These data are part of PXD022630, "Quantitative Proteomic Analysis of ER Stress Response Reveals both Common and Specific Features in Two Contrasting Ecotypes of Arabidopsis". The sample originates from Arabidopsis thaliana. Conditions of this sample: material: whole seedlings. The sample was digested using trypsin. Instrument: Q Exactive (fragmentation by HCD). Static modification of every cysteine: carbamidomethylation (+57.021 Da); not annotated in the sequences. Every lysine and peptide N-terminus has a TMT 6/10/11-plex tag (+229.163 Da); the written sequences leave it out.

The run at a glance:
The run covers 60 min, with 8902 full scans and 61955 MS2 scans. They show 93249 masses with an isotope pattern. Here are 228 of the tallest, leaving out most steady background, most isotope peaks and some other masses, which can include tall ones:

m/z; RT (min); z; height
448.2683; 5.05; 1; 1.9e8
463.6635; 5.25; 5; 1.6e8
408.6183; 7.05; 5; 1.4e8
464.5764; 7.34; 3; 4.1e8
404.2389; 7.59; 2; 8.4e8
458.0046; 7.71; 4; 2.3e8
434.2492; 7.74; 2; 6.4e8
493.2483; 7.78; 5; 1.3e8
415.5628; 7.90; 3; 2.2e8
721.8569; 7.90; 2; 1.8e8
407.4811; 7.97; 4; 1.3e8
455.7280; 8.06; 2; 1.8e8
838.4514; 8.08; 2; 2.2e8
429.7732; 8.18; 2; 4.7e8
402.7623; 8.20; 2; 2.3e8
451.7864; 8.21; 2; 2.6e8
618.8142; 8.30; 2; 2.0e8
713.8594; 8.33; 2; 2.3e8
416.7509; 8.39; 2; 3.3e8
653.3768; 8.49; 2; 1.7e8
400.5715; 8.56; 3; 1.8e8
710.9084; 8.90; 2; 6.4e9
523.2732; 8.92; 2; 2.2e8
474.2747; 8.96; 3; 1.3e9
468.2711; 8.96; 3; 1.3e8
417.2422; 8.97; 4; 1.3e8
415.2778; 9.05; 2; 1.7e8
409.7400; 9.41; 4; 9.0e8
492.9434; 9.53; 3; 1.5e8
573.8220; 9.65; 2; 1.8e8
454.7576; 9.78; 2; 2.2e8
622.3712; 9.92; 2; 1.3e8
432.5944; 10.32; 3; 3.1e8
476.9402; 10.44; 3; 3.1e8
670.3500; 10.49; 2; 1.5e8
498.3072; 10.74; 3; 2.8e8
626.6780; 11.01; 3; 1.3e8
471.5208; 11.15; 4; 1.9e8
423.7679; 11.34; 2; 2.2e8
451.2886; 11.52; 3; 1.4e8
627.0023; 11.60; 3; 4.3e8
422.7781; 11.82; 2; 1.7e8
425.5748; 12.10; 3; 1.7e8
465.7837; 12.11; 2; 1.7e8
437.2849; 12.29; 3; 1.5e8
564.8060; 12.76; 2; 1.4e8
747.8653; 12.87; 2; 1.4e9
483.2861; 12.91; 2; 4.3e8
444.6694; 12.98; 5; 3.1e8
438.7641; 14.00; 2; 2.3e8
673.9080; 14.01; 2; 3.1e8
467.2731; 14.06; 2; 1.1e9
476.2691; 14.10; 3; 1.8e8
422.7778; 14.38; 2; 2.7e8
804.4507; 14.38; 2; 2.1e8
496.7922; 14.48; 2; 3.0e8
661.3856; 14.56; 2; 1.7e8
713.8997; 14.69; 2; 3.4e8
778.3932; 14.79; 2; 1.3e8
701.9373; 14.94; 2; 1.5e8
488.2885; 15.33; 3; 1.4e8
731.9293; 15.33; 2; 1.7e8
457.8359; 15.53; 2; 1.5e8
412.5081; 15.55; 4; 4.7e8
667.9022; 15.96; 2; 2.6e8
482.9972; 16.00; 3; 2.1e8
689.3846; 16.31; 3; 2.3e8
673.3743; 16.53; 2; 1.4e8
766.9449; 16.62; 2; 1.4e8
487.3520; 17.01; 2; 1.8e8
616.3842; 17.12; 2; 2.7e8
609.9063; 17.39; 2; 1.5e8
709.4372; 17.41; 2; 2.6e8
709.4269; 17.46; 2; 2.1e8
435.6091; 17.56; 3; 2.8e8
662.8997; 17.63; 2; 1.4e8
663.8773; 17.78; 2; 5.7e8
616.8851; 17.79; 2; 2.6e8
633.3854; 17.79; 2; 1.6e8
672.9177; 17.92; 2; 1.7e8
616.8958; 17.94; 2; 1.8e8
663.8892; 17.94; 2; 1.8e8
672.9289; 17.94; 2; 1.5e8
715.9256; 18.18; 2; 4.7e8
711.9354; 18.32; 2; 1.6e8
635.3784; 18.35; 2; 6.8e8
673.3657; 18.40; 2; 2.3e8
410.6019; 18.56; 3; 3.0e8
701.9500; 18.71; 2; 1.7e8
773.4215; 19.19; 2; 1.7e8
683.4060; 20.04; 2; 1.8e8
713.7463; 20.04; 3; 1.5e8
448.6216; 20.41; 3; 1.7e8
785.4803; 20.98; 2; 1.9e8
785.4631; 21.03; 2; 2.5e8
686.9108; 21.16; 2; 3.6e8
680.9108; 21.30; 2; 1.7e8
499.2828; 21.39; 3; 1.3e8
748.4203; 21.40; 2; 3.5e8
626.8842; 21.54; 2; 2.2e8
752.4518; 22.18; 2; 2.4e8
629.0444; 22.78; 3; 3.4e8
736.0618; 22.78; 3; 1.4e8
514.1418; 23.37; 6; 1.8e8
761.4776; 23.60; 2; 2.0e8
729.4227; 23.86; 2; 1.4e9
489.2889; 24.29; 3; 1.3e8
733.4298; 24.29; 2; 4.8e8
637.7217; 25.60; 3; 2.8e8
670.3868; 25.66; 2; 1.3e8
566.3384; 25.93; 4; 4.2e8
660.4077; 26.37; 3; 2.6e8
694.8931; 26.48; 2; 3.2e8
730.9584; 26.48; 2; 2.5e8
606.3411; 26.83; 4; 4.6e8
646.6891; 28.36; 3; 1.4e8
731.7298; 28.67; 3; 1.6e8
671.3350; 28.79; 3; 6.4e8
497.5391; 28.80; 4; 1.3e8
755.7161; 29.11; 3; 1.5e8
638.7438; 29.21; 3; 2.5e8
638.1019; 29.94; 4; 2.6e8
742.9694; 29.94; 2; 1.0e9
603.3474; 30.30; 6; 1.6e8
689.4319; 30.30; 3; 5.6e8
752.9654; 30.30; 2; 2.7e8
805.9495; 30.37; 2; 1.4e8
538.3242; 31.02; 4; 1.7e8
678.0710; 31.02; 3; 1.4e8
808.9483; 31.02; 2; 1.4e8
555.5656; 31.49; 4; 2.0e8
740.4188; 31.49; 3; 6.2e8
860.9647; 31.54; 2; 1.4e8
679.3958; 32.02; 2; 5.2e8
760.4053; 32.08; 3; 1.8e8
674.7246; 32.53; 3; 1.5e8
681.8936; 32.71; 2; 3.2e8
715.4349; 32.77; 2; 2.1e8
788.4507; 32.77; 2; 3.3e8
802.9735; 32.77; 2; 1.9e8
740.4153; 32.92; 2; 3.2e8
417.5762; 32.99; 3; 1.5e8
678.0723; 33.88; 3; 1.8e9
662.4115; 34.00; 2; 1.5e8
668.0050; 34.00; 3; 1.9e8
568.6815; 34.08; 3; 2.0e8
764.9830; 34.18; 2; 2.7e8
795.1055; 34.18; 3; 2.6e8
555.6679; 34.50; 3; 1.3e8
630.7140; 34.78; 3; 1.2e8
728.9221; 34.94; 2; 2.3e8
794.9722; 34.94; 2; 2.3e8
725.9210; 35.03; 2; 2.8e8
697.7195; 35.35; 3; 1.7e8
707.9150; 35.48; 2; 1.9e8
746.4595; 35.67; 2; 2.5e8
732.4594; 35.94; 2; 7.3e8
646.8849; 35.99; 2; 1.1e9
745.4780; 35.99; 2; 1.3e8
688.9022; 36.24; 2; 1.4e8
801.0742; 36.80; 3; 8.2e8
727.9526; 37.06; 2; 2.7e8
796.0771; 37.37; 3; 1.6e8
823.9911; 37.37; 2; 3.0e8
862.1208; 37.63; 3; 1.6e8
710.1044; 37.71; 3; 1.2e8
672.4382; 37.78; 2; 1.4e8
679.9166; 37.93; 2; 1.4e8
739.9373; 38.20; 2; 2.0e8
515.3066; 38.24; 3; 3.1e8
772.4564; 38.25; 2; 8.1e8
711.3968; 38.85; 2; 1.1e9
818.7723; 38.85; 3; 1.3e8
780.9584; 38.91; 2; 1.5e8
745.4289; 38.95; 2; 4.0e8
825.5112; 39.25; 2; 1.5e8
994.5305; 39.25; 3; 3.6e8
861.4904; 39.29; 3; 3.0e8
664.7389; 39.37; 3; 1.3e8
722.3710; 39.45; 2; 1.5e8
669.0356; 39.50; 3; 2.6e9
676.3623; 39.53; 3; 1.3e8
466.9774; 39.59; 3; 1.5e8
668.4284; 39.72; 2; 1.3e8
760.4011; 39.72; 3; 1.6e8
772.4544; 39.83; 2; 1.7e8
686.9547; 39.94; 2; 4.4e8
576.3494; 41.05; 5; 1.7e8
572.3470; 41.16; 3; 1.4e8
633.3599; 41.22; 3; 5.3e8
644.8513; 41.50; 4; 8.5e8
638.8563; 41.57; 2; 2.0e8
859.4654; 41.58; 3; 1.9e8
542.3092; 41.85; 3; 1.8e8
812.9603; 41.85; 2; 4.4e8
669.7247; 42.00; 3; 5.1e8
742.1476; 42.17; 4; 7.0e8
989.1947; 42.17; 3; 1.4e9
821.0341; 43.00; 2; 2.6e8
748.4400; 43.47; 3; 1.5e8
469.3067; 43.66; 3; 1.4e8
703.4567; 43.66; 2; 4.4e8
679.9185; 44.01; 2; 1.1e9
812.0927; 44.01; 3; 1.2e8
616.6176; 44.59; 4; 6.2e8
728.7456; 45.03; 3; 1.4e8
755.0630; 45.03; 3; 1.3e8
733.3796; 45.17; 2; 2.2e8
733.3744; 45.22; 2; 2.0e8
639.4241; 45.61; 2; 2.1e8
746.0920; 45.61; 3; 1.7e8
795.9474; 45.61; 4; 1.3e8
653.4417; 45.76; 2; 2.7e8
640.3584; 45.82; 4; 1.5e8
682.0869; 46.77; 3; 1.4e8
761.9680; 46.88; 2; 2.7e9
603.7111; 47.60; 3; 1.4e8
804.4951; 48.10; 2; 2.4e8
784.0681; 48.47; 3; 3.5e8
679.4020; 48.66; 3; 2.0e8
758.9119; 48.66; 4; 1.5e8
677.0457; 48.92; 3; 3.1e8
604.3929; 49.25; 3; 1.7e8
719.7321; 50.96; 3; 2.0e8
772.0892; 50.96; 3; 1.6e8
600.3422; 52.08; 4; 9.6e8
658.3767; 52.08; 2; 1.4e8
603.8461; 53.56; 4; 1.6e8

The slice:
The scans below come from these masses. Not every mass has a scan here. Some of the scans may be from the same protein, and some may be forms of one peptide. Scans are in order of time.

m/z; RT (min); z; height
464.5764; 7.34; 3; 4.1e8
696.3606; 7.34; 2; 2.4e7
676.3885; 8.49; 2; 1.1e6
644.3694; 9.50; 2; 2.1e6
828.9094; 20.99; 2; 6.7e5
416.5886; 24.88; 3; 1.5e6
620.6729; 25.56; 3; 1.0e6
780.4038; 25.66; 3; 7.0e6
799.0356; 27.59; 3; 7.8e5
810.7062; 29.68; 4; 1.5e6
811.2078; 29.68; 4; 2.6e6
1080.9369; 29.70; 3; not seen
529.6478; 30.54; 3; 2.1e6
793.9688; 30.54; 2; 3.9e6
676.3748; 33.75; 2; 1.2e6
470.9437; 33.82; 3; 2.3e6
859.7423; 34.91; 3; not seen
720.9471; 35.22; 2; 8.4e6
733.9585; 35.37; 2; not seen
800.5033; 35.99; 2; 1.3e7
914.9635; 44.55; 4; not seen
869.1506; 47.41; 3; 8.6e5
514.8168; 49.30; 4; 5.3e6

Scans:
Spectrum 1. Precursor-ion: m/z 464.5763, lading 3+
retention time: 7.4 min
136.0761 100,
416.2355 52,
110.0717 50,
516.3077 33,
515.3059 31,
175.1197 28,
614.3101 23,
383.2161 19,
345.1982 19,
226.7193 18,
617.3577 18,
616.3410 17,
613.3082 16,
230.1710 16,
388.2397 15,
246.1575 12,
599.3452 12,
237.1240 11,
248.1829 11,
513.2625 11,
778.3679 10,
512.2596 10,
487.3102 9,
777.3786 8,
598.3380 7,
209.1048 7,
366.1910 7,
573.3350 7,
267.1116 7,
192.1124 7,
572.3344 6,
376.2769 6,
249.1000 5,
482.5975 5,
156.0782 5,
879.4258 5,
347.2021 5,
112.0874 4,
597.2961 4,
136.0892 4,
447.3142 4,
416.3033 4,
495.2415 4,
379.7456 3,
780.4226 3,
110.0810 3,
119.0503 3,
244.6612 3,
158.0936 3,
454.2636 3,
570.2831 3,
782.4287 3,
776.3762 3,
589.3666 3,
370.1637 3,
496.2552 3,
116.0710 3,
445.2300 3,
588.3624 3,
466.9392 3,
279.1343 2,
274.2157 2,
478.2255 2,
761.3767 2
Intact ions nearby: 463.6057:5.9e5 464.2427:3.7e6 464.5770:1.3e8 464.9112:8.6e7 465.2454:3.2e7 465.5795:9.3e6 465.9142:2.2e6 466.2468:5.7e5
Matches:
* DAVTYTEHAR (90%)
Source protein: Histone H4 (At1g07660, P59259)
Fragment ions:
110.0717	H immonium
112.0874	R-NH3 immonium
136.0761	Y immonium
158.0936	y1-NH3
175.1197	y1
192.1124	y3++
209.1048	internal-HA
230.1710	tag ion
246.1575	y2
249.1000	internal-EH-H2O
267.1116	internal-EH
345.1982	b1
366.1910	y3-NH3
383.2161	y3
388.2397	a2
416.2355	b2
487.3102	a3
512.2596	y4
515.3059	b3
598.3380	b4-H2O
613.3082	y5
776.3762	y6

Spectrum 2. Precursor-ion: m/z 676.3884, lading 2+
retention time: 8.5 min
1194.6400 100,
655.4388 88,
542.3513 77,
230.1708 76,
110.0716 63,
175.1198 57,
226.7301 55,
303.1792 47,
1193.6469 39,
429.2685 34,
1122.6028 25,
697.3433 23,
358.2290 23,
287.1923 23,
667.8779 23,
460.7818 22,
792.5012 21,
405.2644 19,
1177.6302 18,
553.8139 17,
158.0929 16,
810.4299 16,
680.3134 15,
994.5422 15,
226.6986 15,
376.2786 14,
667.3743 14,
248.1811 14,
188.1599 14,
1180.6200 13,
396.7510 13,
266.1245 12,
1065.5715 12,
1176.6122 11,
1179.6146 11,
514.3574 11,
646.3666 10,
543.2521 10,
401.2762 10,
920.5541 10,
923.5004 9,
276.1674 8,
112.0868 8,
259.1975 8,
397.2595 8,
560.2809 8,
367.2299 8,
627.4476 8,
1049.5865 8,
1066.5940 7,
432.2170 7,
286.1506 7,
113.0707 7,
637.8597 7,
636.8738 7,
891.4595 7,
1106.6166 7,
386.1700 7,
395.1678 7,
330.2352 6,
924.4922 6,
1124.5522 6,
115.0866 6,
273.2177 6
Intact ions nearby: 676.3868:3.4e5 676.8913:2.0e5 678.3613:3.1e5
Matches:
* GAALLHQEGAR (90%)
Source protein: Ribose-phosphate pyrophosphokinase 5, chloroplastic (PRS5, O64888) (or a close relative)
Fragment ions:
110.0716	H immonium
112.0868	R-NH3 immonium
158.0929	y1-NH3
175.1198	y1
230.1708	tag ion
259.1975	a1
266.1245	internal-HQ
286.1506	y3-NH3
287.1923	b1
303.1792	y3
330.2352	a2
358.2290	b2
386.1700	internal-QEGA
395.1678	internal-HQE
396.7510	b6++
397.2595	b6++ iso1
401.2762	a3
429.2685	b3
432.2170	y4
460.7818	b7++
514.3574	a4
542.3513	b4
543.2521	y5-NH3
553.8139	b9++
560.2809	y5
627.4476	a5
655.4388	b5
667.3743	precursor-H2O++
667.8779	precursor-NH3++
680.3134	y6-NH3
697.3433	y6
792.5012	b6
810.4299	y7
920.5541	b7
923.5004	y8
924.4922	y8 iso1
994.5422	y9
1049.5865	b8
1065.5715	y10
1106.6166	b9

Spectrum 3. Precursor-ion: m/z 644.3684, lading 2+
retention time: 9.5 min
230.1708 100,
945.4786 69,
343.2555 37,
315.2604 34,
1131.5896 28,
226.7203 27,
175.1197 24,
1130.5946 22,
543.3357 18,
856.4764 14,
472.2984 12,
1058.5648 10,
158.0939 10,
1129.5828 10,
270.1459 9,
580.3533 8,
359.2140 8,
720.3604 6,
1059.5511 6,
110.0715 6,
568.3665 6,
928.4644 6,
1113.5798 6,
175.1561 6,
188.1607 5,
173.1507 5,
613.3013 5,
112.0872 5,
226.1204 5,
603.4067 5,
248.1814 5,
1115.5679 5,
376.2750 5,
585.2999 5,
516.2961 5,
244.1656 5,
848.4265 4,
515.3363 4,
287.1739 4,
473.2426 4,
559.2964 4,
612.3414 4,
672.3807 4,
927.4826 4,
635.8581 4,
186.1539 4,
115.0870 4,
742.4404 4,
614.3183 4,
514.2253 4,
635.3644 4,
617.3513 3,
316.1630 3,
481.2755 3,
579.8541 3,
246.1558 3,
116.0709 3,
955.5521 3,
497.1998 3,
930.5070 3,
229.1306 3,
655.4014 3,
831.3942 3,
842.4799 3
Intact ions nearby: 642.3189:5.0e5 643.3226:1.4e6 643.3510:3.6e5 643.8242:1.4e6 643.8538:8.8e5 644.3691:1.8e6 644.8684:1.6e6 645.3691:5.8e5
Matches:
* LPQSSNVSAR (99%)
Source protein: Glutamyl-tRNA reductase 1, chloroplastic (HEMA1, P42804)
Fragment ions:
112.0872	R-NH3 immonium
158.0939	y1-NH3
175.1197	y1
229.1306	y2-NH3
230.1708	tag ion
246.1558	y2
315.2604	a1
316.1630	y3-NH3
343.2555	b1
473.2426	y9++
514.2253	internal-PQSSN
568.3665	b3
613.3013	internal-PQSSNV
635.3644	precursor-H2O++
635.8581	precursor-NH3++
655.4014	b4
720.3604	y7
742.4404	b5
831.3942	y8-NH3
848.4265	y8
856.4764	b6
945.4786	y9
955.5521	b7
Likely co-fragmented peptide: EAEIVAQSGR (2+), giving b3 559.2964, b4 672.3807, b6 842.4799, y9 930.5070

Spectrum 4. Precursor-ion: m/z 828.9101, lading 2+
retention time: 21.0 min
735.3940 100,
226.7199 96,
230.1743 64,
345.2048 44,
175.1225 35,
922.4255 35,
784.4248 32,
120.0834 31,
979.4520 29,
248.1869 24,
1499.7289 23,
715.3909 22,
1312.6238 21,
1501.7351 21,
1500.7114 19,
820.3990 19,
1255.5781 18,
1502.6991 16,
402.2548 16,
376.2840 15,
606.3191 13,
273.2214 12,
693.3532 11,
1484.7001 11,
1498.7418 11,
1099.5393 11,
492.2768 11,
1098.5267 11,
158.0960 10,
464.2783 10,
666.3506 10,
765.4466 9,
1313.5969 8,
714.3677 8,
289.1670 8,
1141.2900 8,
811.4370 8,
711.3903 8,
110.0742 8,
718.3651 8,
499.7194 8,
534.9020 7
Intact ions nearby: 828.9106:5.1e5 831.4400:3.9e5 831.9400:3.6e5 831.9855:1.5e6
Matches:
* DFNSNN(+0.98)GFELNR (99%)
Source protein: Protein TONNEAU 1a (TON1A, Q9FQ25)
Fragment ions:
120.0834	F immonium
158.0960	y1-NH3
175.1225	y1
230.1743	tag ion
289.1670	y2
345.2048	b1
402.2548	y3
464.2783	a2
492.2768	b2
606.3191	b3
693.3532	b4
718.3651	y6-NH3
735.3940	y6
820.3990	precursor-NH3++
922.4255	b6
979.4520	b7
1255.5781	b9
1312.6238	y11

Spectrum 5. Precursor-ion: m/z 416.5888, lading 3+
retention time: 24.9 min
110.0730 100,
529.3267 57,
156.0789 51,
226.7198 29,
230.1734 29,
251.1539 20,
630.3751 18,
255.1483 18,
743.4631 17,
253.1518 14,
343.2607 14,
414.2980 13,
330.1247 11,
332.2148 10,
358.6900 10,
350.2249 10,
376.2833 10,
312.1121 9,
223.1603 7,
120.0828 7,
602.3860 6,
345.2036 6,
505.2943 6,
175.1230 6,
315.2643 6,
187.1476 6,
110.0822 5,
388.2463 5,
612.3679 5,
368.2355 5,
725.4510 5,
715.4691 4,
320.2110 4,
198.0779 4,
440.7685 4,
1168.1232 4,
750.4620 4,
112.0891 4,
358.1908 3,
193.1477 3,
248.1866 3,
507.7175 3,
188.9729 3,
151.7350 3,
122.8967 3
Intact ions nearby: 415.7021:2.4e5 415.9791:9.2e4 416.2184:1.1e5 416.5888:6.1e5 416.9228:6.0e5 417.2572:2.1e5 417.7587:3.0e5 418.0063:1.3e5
Matches:
* LADTLHLVH (99%)
Source protein: Adenine nucleotide alpha hydrolases-like superfamily protein (RD2, Q94II5)
Fragment ions:
110.0730	H immonium
156.0789	y1
223.1603	internal-LH-CO
230.1734	tag ion
251.1539	internal-LH
253.1518	y4++
255.1483	y2
315.2643	a1
343.2607	b1
350.2249	y3-H2O
368.2355	y3
414.2980	b2
440.7685	b6++
505.2943	y4
529.3267	b3
602.3860	a4
612.3679	b4-H2O
630.3751	b4
715.4691	a5
725.4510	b5-H2O
743.4631	b5

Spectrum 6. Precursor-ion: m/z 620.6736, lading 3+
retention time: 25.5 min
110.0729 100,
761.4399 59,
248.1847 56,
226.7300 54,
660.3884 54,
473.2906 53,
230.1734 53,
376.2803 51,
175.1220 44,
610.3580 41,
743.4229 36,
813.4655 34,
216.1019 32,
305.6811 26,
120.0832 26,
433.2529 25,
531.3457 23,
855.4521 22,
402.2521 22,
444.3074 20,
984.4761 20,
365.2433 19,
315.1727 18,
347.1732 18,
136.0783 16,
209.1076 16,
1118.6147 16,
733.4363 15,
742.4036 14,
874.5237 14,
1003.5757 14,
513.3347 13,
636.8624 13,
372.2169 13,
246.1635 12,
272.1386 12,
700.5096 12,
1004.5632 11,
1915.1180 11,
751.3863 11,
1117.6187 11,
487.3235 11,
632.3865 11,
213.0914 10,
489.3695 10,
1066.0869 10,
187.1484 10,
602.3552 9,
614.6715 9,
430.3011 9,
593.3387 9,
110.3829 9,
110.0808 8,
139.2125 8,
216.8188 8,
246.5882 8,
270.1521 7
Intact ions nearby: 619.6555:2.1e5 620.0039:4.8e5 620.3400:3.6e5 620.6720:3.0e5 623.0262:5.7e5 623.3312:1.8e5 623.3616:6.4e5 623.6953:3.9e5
Matches:
* TLSETLENMHALNR at M+2 (99%)
Source protein: Glutamyl-tRNA reductase 1, chloroplastic (HEMA1, P42804)
Fragment ions:
110.0729	H immonium
175.1220	y1
209.1076	internal-HA
230.1734	tag ion
272.1386	y2-NH3
305.6811	y5++
402.2521	y3
444.3074	b2
473.2906	y4
513.3347	b3-H2O
531.3457	b3
593.3387	y5-NH3
610.3580	y5
632.3865	a4
660.3884	b4
733.4363	a5
743.4229	b5-H2O
761.4399	b5
855.4521	y7
874.5237	b6
984.4761	y8
1003.5757	b7
1004.5632	b7 iso1
1117.6187	b8
1118.6147	b8 iso1

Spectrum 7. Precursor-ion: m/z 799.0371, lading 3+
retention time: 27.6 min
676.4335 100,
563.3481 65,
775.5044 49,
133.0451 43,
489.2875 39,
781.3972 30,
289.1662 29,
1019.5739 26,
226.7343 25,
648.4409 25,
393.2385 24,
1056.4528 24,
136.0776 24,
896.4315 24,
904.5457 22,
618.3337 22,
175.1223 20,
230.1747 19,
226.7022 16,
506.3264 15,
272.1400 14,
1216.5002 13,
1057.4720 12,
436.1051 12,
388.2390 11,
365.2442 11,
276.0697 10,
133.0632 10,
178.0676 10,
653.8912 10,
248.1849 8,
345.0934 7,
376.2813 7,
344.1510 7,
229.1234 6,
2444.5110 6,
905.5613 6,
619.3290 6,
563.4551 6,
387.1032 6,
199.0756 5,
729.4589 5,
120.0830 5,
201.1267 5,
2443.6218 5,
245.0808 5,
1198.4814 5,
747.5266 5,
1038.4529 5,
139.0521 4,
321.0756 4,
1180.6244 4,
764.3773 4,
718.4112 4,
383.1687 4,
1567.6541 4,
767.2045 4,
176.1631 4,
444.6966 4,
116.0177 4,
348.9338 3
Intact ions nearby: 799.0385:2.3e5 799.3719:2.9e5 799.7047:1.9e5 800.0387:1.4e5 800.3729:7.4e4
Matches:
* YIGIVEDCCCDYETVNR (99%)
Source protein: Endoplasmic reticulum oxidoreductin-2 (AERO2, Q7X9I4)
Fragment ions:
133.0451	C(cam) immonium
136.0776	Y immonium
175.1223	y1
201.1267	internal-TV
229.1234	internal-VE
230.1747	tag ion
245.0808	internal-ED
272.1400	y2-NH3
276.0697	internal-DC
289.1662	y2
321.0756	internal-CC
344.1510	internal-VED
365.2442	a1
388.2390	y3
393.2385	b1
436.1051	internal-DCC
489.2875	y4
506.3264	b2
563.3481	b3
618.3337	y5
619.3290	y5 iso1
648.4409	a4
676.4335	b4
764.3773	y6-NH3
775.5044	b5
781.3972	y6
896.4315	y7
904.5457	b6
905.5613	b6 iso1
1019.5739	b7
1038.4529	y8-H2O
1056.4528	y8
1057.4720	y8 iso1
1198.4814	y9-H2O
1216.5002	y9

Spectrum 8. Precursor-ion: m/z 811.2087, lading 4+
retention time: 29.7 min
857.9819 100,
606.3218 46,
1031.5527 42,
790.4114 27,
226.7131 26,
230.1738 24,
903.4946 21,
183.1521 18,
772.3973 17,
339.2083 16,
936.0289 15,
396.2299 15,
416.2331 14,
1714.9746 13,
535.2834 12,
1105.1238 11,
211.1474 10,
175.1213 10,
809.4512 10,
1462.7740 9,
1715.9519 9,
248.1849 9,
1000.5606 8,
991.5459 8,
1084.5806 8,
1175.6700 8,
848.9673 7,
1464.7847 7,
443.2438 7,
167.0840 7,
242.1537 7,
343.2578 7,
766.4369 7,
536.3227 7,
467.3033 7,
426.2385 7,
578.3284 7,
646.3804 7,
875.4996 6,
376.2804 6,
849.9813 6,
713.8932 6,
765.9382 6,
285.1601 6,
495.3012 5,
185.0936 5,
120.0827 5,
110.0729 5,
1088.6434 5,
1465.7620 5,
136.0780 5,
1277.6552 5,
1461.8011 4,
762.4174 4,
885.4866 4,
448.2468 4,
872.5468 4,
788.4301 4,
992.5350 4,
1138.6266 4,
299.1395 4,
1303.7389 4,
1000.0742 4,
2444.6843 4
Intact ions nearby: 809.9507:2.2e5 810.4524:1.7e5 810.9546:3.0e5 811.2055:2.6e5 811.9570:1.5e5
Matches:
* SMSAPSLQPLQGVPSGGLQSSEVKPSGR at M+2 (99%)
Source protein: NIG (AXX17_At4g15140, A0A178V2M7)
Fragment ions:
167.0840	internal-PS-H2O
175.1213	y1
183.1521	internal-PL-CO
185.0936	internal-PS
211.1474	internal-PL
230.1738	tag ion
242.1537	internal-LQ
285.1601	internal-QGV
299.1395	internal-PSGG
339.2083	internal-LQP
396.2299	internal-PLQG
416.2331	y4
426.2385	internal-PSLQ
448.2468	b2
495.3012	internal-PLQGV
535.2834	b3
578.3284	a4
606.3218	b4
762.4174	a6
765.9382	y13++
766.4369	y13++ iso1
772.3973	b6-H2O
790.4114	b6
809.4512	y14++
848.9673	y15-H2O++
857.9819	y15++
875.4996	a7
885.4866	b7-H2O
903.4946	b7
936.0289	y17++
991.5459	y18-NH3++
1000.0742	y18++
1000.5606	y18++ iso1
1031.5527	b8
1088.6434	y8
1105.1238	y20++
1175.6700	y9
1303.7389	y10
1714.9746	y15
1715.9519	y15 iso1

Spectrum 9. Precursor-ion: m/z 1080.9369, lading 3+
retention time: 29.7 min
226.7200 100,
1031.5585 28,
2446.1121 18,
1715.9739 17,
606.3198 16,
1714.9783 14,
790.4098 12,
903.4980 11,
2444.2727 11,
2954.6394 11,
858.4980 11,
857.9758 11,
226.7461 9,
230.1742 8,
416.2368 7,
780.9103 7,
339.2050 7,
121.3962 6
Matches:
* SMSAPSLQPLQGVPSGGLQSSEVKPSGR at M+1 (55%)
* something unlisted (45%)
Source protein: NIG (AXX17_At4g15140, A0A178V2M7), if the peptide is right
Fragment ions:
230.1742	tag ion
339.2050	internal-LQP
416.2368	y4
606.3198	b4
790.4098	b6
857.9758	y15++
903.4980	b7
1031.5585	b8
1714.9783	y15
1715.9739	y15 iso1

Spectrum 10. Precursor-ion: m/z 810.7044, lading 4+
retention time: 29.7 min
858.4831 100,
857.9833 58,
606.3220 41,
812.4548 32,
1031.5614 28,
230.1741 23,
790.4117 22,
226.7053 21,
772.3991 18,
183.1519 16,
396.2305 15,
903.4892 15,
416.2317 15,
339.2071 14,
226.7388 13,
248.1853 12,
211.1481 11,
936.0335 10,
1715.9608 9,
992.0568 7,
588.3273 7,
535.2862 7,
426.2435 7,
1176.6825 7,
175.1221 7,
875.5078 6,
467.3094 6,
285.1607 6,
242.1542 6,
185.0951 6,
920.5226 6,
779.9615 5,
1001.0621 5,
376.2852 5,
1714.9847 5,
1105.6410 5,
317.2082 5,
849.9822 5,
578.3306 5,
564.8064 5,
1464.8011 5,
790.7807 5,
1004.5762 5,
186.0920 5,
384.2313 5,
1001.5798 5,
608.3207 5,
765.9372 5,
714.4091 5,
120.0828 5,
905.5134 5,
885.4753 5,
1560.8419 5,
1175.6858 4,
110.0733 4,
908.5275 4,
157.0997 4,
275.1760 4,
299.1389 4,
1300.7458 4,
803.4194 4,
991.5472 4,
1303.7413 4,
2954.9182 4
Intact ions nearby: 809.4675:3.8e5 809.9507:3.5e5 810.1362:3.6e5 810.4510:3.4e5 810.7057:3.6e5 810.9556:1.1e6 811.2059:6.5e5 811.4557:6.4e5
Matches:
* SMSAPSLQPLQGVPSGGLQSSEVKPSGR (99%)
Source protein: NIG (AXX17_At4g15140, A0A178V2M7)
Fragment ions:
175.1221	y1
230.1741	tag ion
285.1607	internal-QGV
299.1389	internal-PSGG
317.2082	b1
339.2071	internal-LQP
396.2305	internal-PLQG
416.2317	y4
426.2435	internal-PSLQ
535.2862	b3
578.3306	a4
606.3220	b4
765.9372	y13++
772.3991	b6-H2O
790.4117	b6
857.9833	y15++
858.4831	y15++ iso1
875.5078	a7
885.4753	b7-H2O
903.4892	b7
936.0335	y17++
991.5472	y18-NH3++
992.0568	y18-NH3++ iso1
1031.5614	b8
1175.6858	y9
1303.7413	y10
1714.9847	y15
1715.9608	y15 iso1

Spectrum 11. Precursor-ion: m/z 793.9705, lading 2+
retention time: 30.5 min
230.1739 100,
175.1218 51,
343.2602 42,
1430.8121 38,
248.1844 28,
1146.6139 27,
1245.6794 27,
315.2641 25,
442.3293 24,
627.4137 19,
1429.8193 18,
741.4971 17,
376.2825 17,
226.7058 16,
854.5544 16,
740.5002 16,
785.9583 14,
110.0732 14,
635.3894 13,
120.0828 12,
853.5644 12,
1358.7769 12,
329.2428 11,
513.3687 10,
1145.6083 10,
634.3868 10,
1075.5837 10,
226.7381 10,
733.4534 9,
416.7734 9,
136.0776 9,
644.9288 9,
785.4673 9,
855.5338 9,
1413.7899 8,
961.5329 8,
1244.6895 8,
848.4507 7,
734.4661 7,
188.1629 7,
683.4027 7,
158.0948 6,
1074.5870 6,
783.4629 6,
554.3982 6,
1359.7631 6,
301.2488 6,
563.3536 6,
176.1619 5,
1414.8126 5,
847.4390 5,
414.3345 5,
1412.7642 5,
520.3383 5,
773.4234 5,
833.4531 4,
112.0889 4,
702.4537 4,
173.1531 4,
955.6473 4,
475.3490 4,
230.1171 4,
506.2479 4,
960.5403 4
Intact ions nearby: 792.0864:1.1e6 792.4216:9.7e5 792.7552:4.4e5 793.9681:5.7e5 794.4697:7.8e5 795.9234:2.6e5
Matches:
* LVANLITQSGADR (99%)
Source protein: Ribose-phosphate pyrophosphokinase 5, chloroplastic (PRS5, O64888)
Fragment ions:
112.0889	R-NH3 immonium
158.0948	y1-NH3
175.1218	y1
230.1739	tag ion
315.2641	a1
343.2602	b1
414.3345	a2
442.3293	b2
513.3687	b3
627.4137	b4
740.5002	b5
785.4673	precursor-NH3++
785.9583	precursor-NH3++ iso1
847.4390	y8
960.5403	y9
1074.5870	y10
1145.6083	y11
1244.6895	y12

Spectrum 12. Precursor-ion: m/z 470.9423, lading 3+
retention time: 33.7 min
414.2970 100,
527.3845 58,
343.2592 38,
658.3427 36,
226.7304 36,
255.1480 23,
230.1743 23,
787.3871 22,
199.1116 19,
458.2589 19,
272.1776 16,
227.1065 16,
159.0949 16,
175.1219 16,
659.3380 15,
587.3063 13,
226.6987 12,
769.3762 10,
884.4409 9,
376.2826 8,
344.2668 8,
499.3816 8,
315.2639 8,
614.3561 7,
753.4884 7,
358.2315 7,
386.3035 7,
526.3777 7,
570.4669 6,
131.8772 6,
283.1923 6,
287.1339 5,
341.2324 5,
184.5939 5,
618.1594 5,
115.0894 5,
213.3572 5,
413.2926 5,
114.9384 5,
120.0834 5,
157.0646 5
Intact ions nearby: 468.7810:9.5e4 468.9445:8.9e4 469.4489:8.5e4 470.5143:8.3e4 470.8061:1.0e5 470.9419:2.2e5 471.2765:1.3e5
Matches:
* LAIPEAEWPR (99%)
Source protein: Glutamyl-tRNA reductase 1, chloroplastic (HEMA1, P42804) (or a close relative)
Fragment ions:
159.0949	W immonium
175.1219	y1
199.1116	internal-PE-CO
227.1065	internal-PE
230.1743	tag ion
255.1480	y2-NH3
272.1776	y2
315.2639	a1
343.2592	b1
344.2668	b1 iso1
386.3035	a2
414.2970	b2
458.2589	y3
527.3845	b3
587.3063	y4
658.3427	y5
659.3380	y5 iso1
753.4884	b5
769.3762	y6-H2O
787.3871	y6
884.4409	y7

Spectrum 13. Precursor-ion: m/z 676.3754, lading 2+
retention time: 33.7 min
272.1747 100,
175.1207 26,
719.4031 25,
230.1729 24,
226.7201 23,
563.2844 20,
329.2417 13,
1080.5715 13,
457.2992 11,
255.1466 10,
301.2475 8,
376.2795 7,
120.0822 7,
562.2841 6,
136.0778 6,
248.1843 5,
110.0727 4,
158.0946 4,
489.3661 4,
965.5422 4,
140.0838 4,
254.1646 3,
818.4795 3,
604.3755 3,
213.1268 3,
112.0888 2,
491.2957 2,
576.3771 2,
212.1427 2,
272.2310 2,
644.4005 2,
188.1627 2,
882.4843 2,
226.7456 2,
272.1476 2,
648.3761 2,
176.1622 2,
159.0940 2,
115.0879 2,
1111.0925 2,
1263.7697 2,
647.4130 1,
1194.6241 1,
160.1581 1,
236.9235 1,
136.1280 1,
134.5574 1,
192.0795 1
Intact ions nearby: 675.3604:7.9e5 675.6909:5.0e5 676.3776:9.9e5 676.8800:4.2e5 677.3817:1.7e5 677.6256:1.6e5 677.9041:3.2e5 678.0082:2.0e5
Matches:
* VQFDVFDPR (99%)
Source protein: At1g62730 (At1g62730, Q9SI77)
Fragment ions:
112.0888	R-NH3 immonium
120.0822	F immonium
158.0946	y1-NH3
175.1207	y1
230.1729	tag ion
254.1646	y2-H2O
255.1466	y2-NH3
272.1747	y2
301.2475	a1
329.2417	b1
457.2992	b2
576.3771	a3
604.3755	b3
719.4031	b4
818.4795	b5
965.5422	b6
1080.5715	b7

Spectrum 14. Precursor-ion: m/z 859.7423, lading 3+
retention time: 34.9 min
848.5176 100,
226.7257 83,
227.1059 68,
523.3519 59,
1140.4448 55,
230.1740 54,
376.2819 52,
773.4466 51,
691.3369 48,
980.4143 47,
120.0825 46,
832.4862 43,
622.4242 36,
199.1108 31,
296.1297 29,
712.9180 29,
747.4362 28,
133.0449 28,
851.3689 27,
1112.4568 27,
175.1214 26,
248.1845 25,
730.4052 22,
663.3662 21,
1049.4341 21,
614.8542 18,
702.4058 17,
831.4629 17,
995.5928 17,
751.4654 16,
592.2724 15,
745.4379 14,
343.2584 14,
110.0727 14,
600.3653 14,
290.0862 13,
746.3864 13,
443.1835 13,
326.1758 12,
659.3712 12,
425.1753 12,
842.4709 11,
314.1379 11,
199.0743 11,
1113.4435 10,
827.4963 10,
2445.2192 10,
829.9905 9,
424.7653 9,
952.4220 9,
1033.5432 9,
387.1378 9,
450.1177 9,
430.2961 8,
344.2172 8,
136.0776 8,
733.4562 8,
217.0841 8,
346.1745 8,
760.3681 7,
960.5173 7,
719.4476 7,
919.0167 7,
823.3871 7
Matches:
* DCSVCECPESEFPEVFK (99%)
Source protein: Endoplasmic reticulum oxidoreductin-2 (AERO2, Q7X9I4)
Fragment ions:
120.0825	F immonium
133.0449	C(cam) immonium
230.1740	tag ion
296.1297	internal-PES-H2O
314.1379	internal-PES
326.1758	internal-PEV
376.2819	y1
387.1378	internal-ECP
424.7653	y5++
443.1835	internal-PESE
450.1177	internal-CEC
523.3519	y2
592.2724	b3
622.4242	y3
691.3369	b4
733.4562	y4-H2O
751.4654	y4
823.3871	a5
848.5176	y5
851.3689	b5
952.4220	a6
980.4143	b6
995.5928	y6
1112.4568	a7
1113.4435	a7 iso1
1140.4448	b7

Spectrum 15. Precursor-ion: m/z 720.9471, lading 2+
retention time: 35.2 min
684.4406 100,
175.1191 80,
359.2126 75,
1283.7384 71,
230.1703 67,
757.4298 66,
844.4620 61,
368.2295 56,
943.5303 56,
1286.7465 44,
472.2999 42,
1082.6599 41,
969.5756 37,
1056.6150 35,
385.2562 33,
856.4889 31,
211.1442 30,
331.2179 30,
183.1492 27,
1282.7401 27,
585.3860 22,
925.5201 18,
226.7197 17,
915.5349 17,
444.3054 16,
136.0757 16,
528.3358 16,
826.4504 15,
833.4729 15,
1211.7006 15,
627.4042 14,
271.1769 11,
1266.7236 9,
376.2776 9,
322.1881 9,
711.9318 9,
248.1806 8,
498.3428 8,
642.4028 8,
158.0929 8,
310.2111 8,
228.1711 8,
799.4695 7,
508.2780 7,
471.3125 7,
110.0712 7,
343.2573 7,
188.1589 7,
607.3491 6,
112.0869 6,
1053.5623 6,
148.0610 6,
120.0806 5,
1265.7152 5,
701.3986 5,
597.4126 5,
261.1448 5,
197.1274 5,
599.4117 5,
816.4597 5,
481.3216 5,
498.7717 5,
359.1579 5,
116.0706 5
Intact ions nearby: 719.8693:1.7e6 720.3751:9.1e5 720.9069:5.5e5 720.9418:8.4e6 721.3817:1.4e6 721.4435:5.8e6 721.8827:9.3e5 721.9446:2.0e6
Matches:
* EILGDSVIPLR (99%)
Source protein: NIG (AXX17_At4g15140, A0A178V2M7)
Fragment ions:
112.0869	R-NH3 immonium
158.0929	y1-NH3
175.1191	y1
183.1492	internal-IP-CO
211.1442	internal-IP
230.1703	tag ion
271.1769	y2-NH3
310.2111	internal-VIP
331.2179	a1
359.1579	internal-GDSV
359.2126	b1
368.2295	y3-NH3
385.2562	y3
444.3054	a2
472.2999	b2
498.3428	y4
585.3860	b3
597.4126	y5
642.4028	b4
684.4406	y6
711.9318	precursor-H2O++
757.4298	b5
799.4695	y7
816.4597	a6
826.4504	b6-H2O
844.4620	b6
856.4889	y8
915.5349	a7
925.5201	b7-H2O
943.5303	b7
969.5756	y9
1056.6150	b8
1082.6599	y10

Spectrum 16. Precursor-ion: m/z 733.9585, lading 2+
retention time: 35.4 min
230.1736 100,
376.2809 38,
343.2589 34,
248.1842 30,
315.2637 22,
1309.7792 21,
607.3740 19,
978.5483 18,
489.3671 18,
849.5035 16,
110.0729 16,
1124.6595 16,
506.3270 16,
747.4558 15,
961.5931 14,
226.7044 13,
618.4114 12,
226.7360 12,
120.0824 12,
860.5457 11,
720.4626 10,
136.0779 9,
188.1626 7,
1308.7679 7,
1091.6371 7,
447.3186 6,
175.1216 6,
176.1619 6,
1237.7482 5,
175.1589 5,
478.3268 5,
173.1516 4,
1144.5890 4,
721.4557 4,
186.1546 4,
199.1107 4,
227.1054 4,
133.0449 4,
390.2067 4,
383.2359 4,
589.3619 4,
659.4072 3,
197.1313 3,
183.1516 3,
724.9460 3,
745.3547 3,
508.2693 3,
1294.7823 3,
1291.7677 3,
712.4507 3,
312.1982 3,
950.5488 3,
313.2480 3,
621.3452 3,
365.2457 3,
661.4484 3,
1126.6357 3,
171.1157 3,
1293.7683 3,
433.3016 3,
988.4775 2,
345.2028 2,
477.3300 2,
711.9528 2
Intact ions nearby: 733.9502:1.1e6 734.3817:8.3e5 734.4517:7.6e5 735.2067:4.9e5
Matches:
* LYTLEELK (99%)
Source protein: A_TM021B04.11 protein (A_TM021B04.11, O04645)
Fragment ions:
136.0779	Y immonium
230.1736	tag ion
315.2637	a1
343.2589	b1
376.2809	y1
478.3268	a2
489.3671	y2
506.3270	b2
589.3619	b3-H2O
607.3740	b3
618.4114	y3
720.4626	b4
721.4557	b4 iso1
724.9460	precursor-H2O++
747.4558	y4
849.5035	b5
860.5457	y5
950.5488	a6
961.5931	y6
978.5483	b6
1091.6371	b7
1124.6595	y7

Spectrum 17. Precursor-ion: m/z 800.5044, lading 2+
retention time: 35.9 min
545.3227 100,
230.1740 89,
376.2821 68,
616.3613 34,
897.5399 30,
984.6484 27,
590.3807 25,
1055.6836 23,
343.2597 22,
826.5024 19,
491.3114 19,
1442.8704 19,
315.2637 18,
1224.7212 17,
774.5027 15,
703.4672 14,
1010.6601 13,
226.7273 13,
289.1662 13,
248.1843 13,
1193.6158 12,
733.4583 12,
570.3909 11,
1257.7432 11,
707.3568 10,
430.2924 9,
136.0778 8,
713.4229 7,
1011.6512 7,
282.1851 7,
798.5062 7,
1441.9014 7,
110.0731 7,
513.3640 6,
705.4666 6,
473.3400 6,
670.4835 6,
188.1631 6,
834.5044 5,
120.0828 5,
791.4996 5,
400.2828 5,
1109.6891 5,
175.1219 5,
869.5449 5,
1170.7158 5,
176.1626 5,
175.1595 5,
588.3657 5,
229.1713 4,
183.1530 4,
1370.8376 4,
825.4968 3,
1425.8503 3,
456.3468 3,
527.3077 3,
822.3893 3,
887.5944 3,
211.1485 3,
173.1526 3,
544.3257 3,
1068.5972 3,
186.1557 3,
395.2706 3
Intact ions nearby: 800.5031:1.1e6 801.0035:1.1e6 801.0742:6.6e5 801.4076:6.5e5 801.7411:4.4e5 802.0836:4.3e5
Matches:
* LSDAPLAIVDK (99%)
Source protein: Ribose-phosphate pyrophosphokinase 5, chloroplastic (PRS5, O64888) (or a close relative)
Fragment ions:
183.1530	internal-PL-CO
211.1485	internal-PL
230.1740	tag ion
282.1851	internal-APL
315.2637	a1
343.2597	b1
376.2821	y1
395.2706	internal-PLAI
430.2924	b2
491.3114	y2
527.3077	b3-H2O
545.3227	b3
588.3657	a4
590.3807	y3
616.3613	b4
703.4672	y4
713.4229	b5
774.5027	y5
791.4996	precursor-H2O++
798.5062	a6
826.5024	b6
869.5449	a7
887.5944	y6
897.5399	b7
984.6484	y7
1055.6836	y8
1109.6891	b9
1170.7158	y9
1224.7212	b10
1257.7432	y10
Likely co-fragmented peptide: GILGYTEDDVVSTDFVGDNR (3+), giving y1 175.1219, y2 289.1662, b2 400.2828, b3 513.3640, b4 570.3909, y6 707.3568, b5 733.4583, y7 822.3893, b6 834.5044, b9 1193.6158

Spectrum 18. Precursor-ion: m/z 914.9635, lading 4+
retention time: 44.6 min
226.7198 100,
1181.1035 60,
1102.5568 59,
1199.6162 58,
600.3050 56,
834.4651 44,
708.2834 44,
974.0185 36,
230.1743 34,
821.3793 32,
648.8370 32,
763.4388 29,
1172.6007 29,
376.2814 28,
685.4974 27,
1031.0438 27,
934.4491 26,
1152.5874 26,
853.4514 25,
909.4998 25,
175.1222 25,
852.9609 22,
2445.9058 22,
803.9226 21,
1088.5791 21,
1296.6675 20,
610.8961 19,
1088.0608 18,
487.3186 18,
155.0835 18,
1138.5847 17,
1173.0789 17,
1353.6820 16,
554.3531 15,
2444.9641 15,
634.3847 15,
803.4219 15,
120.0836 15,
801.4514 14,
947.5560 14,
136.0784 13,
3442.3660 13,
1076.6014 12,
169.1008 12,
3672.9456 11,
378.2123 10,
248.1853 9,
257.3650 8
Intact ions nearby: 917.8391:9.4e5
Matches:
* ASVFEAIEEEDRVIENNEGPPPALLGSCNDR (99%)
Source protein: Protein TONNEAU 1a (TON1A, Q9FQ25)
Fragment ions:
120.0836	F immonium
155.0835	internal-GP
169.1008	internal-PA
175.1222	y1
230.1743	tag ion
487.3186	b3
600.3050	y11++
634.3847	b4
648.8370	y12++
708.2834	y6
763.4388	b5
803.4219	b12++
803.9226	b12++ iso1
821.3793	y7
834.4651	b6
852.9609	b13++
853.4514	b13++ iso1
909.4998	b14++
934.4491	y8
947.5560	b7
974.0185	b15++
1031.0438	b16++
1076.6014	b8
1088.0608	b17++
1088.5791	b17++ iso1
1102.5568	y10
1152.5874	b18++
1172.6007	b19-NH3++
1181.1035	b19++
1199.6162	y11
1296.6675	y12
1353.6820	y13

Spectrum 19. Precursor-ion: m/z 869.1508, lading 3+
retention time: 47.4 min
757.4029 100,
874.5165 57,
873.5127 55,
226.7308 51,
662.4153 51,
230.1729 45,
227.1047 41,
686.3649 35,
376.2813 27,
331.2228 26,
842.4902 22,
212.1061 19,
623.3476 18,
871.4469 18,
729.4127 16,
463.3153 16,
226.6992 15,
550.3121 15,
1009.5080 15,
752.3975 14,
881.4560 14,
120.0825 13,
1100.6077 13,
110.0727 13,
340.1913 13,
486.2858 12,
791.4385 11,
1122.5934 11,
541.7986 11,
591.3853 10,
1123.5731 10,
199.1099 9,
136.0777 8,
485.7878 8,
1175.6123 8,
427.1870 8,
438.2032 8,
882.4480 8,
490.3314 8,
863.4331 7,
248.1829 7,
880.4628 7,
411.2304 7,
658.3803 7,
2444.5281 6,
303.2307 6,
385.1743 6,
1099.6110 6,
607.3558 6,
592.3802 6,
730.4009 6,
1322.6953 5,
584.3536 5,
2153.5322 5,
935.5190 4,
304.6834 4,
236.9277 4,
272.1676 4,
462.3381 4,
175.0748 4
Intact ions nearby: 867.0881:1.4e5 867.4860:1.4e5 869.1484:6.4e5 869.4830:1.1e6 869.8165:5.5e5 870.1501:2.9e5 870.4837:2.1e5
Matches:
* FLTAPNPELASLIEQECSK (99%)
Source protein: Auxin-responsive GH3 family protein (AXX17_At5g12790, A0A178U786)
Fragment ions:
120.0825	F immonium
230.1729	tag ion
272.1676	internal-LAS
340.1913	internal-PEL
376.2813	y1
411.2304	internal-PELA
438.2032	internal-PNPE
462.3381	a2
463.3153	y2
490.3314	b2
591.3853	b3
592.3802	b3 iso1
623.3476	y3
662.4153	b4
752.3975	y4
863.4331	y5-NH3
873.5127	b6
874.5165	b6 iso1
880.4628	y5
1009.5080	y6
1099.6110	b8
1122.5934	y7
1322.6953	y9

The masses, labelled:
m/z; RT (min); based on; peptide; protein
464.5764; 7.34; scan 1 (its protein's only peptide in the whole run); DAVTYTEHAR; At1g07660 (rests on one peptide)
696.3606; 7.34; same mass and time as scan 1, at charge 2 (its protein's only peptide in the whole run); DAVTYTEHAR; At1g07660 (rests on one peptide)
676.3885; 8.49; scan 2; GAALLHQEGAR; PRS5 (or a close relative)
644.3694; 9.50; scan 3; LPQSSNVSAR; HEMA1
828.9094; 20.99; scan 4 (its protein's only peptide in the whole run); DFNSNN(+0.98)GFELNR; TON1A (rests on one peptide)
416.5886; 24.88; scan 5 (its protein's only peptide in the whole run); LADTLHLVH; RD2 (rests on one peptide)
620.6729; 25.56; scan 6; TLSETLENMHALNR at M+2; HEMA1
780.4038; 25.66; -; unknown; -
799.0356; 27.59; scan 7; YIGIVEDCCCDYETVNR; AERO2
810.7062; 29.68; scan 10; SMSAPSLQPLQGVPSGGLQSSEVKPSGR; NIG (A0A178V2M7)
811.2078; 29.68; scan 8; SMSAPSLQPLQGVPSGGLQSSEVKPSGR at M+2; NIG (A0A178V2M7)
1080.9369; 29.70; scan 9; SMSAPSLQPLQGVPSGGLQSSEVKPSGR at M+1 (uncertain); NIG (A0A178V2M7), if the peptide is right
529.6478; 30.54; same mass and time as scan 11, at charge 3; LVANLITQSGADR; PRS5
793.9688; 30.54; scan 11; LVANLITQSGADR; PRS5
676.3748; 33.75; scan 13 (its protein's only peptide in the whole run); VQFDVFDPR; At1g62730 (Q9SI77) (rests on one peptide)
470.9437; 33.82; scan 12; LAIPEAEWPR; HEMA1 (or a close relative)
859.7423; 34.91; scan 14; DCSVCECPESEFPEVFK; AERO2
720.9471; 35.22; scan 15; EILGDSVIPLR; NIG (A0A178V2M7)
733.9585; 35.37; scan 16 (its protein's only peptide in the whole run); LYTLEELK; A_TM021B04.11 protein (O04645) (rests on one peptide)
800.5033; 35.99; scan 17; LSDAPLAIVDK; PRS5 (or a close relative)
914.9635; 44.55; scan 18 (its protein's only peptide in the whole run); ASVFEAIEEEDRVIENNEGPPPALLGSCNDR; TON1A (rests on one peptide)
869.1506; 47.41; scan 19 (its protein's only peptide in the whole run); FLTAPNPELASLIEQECSK; Auxin-responsive GH3 family protein (A0A178U786) (rests on one peptide)
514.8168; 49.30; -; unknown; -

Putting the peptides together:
- Scans 2, 11 and 17: 3 peptides of Ribose-phosphate pyrophosphokinase 5, chloroplastic (PRS5, O64888). These scans cover residues 185-197, 259-269 and 307-317 of its 394 residues. 2 of the peptides could also come from a close relative.
- Scans 3, 6 and 12: 3 peptides of Glutamyl-tRNA reductase 1, chloroplastic (HEMA1, P42804). These scans cover residues 115-124, 271-280 and 508-521 of its 543 residues. 1 of the peptides could also come from a close relative.
- Scans 4 and 18: 2 peptides of Protein TONNEAU 1a (TON1A, Q9FQ25). These scans cover residues 34-64 and 114-125 of its 260 residues.
- Scans 7 and 14: 2 peptides of Endoplasmic reticulum oxidoreductin-2 (AERO2, Q7X9I4). These scans cover residues 65-81 and 124-140 of its 472 residues.
- Scans 8, 10 and 15: 2 peptides of NIG (AXX17_At4g15140, A0A178V2M7). These scans cover residues 228-238 and 405-432 of its 602 residues. Scan 9 may belong here too.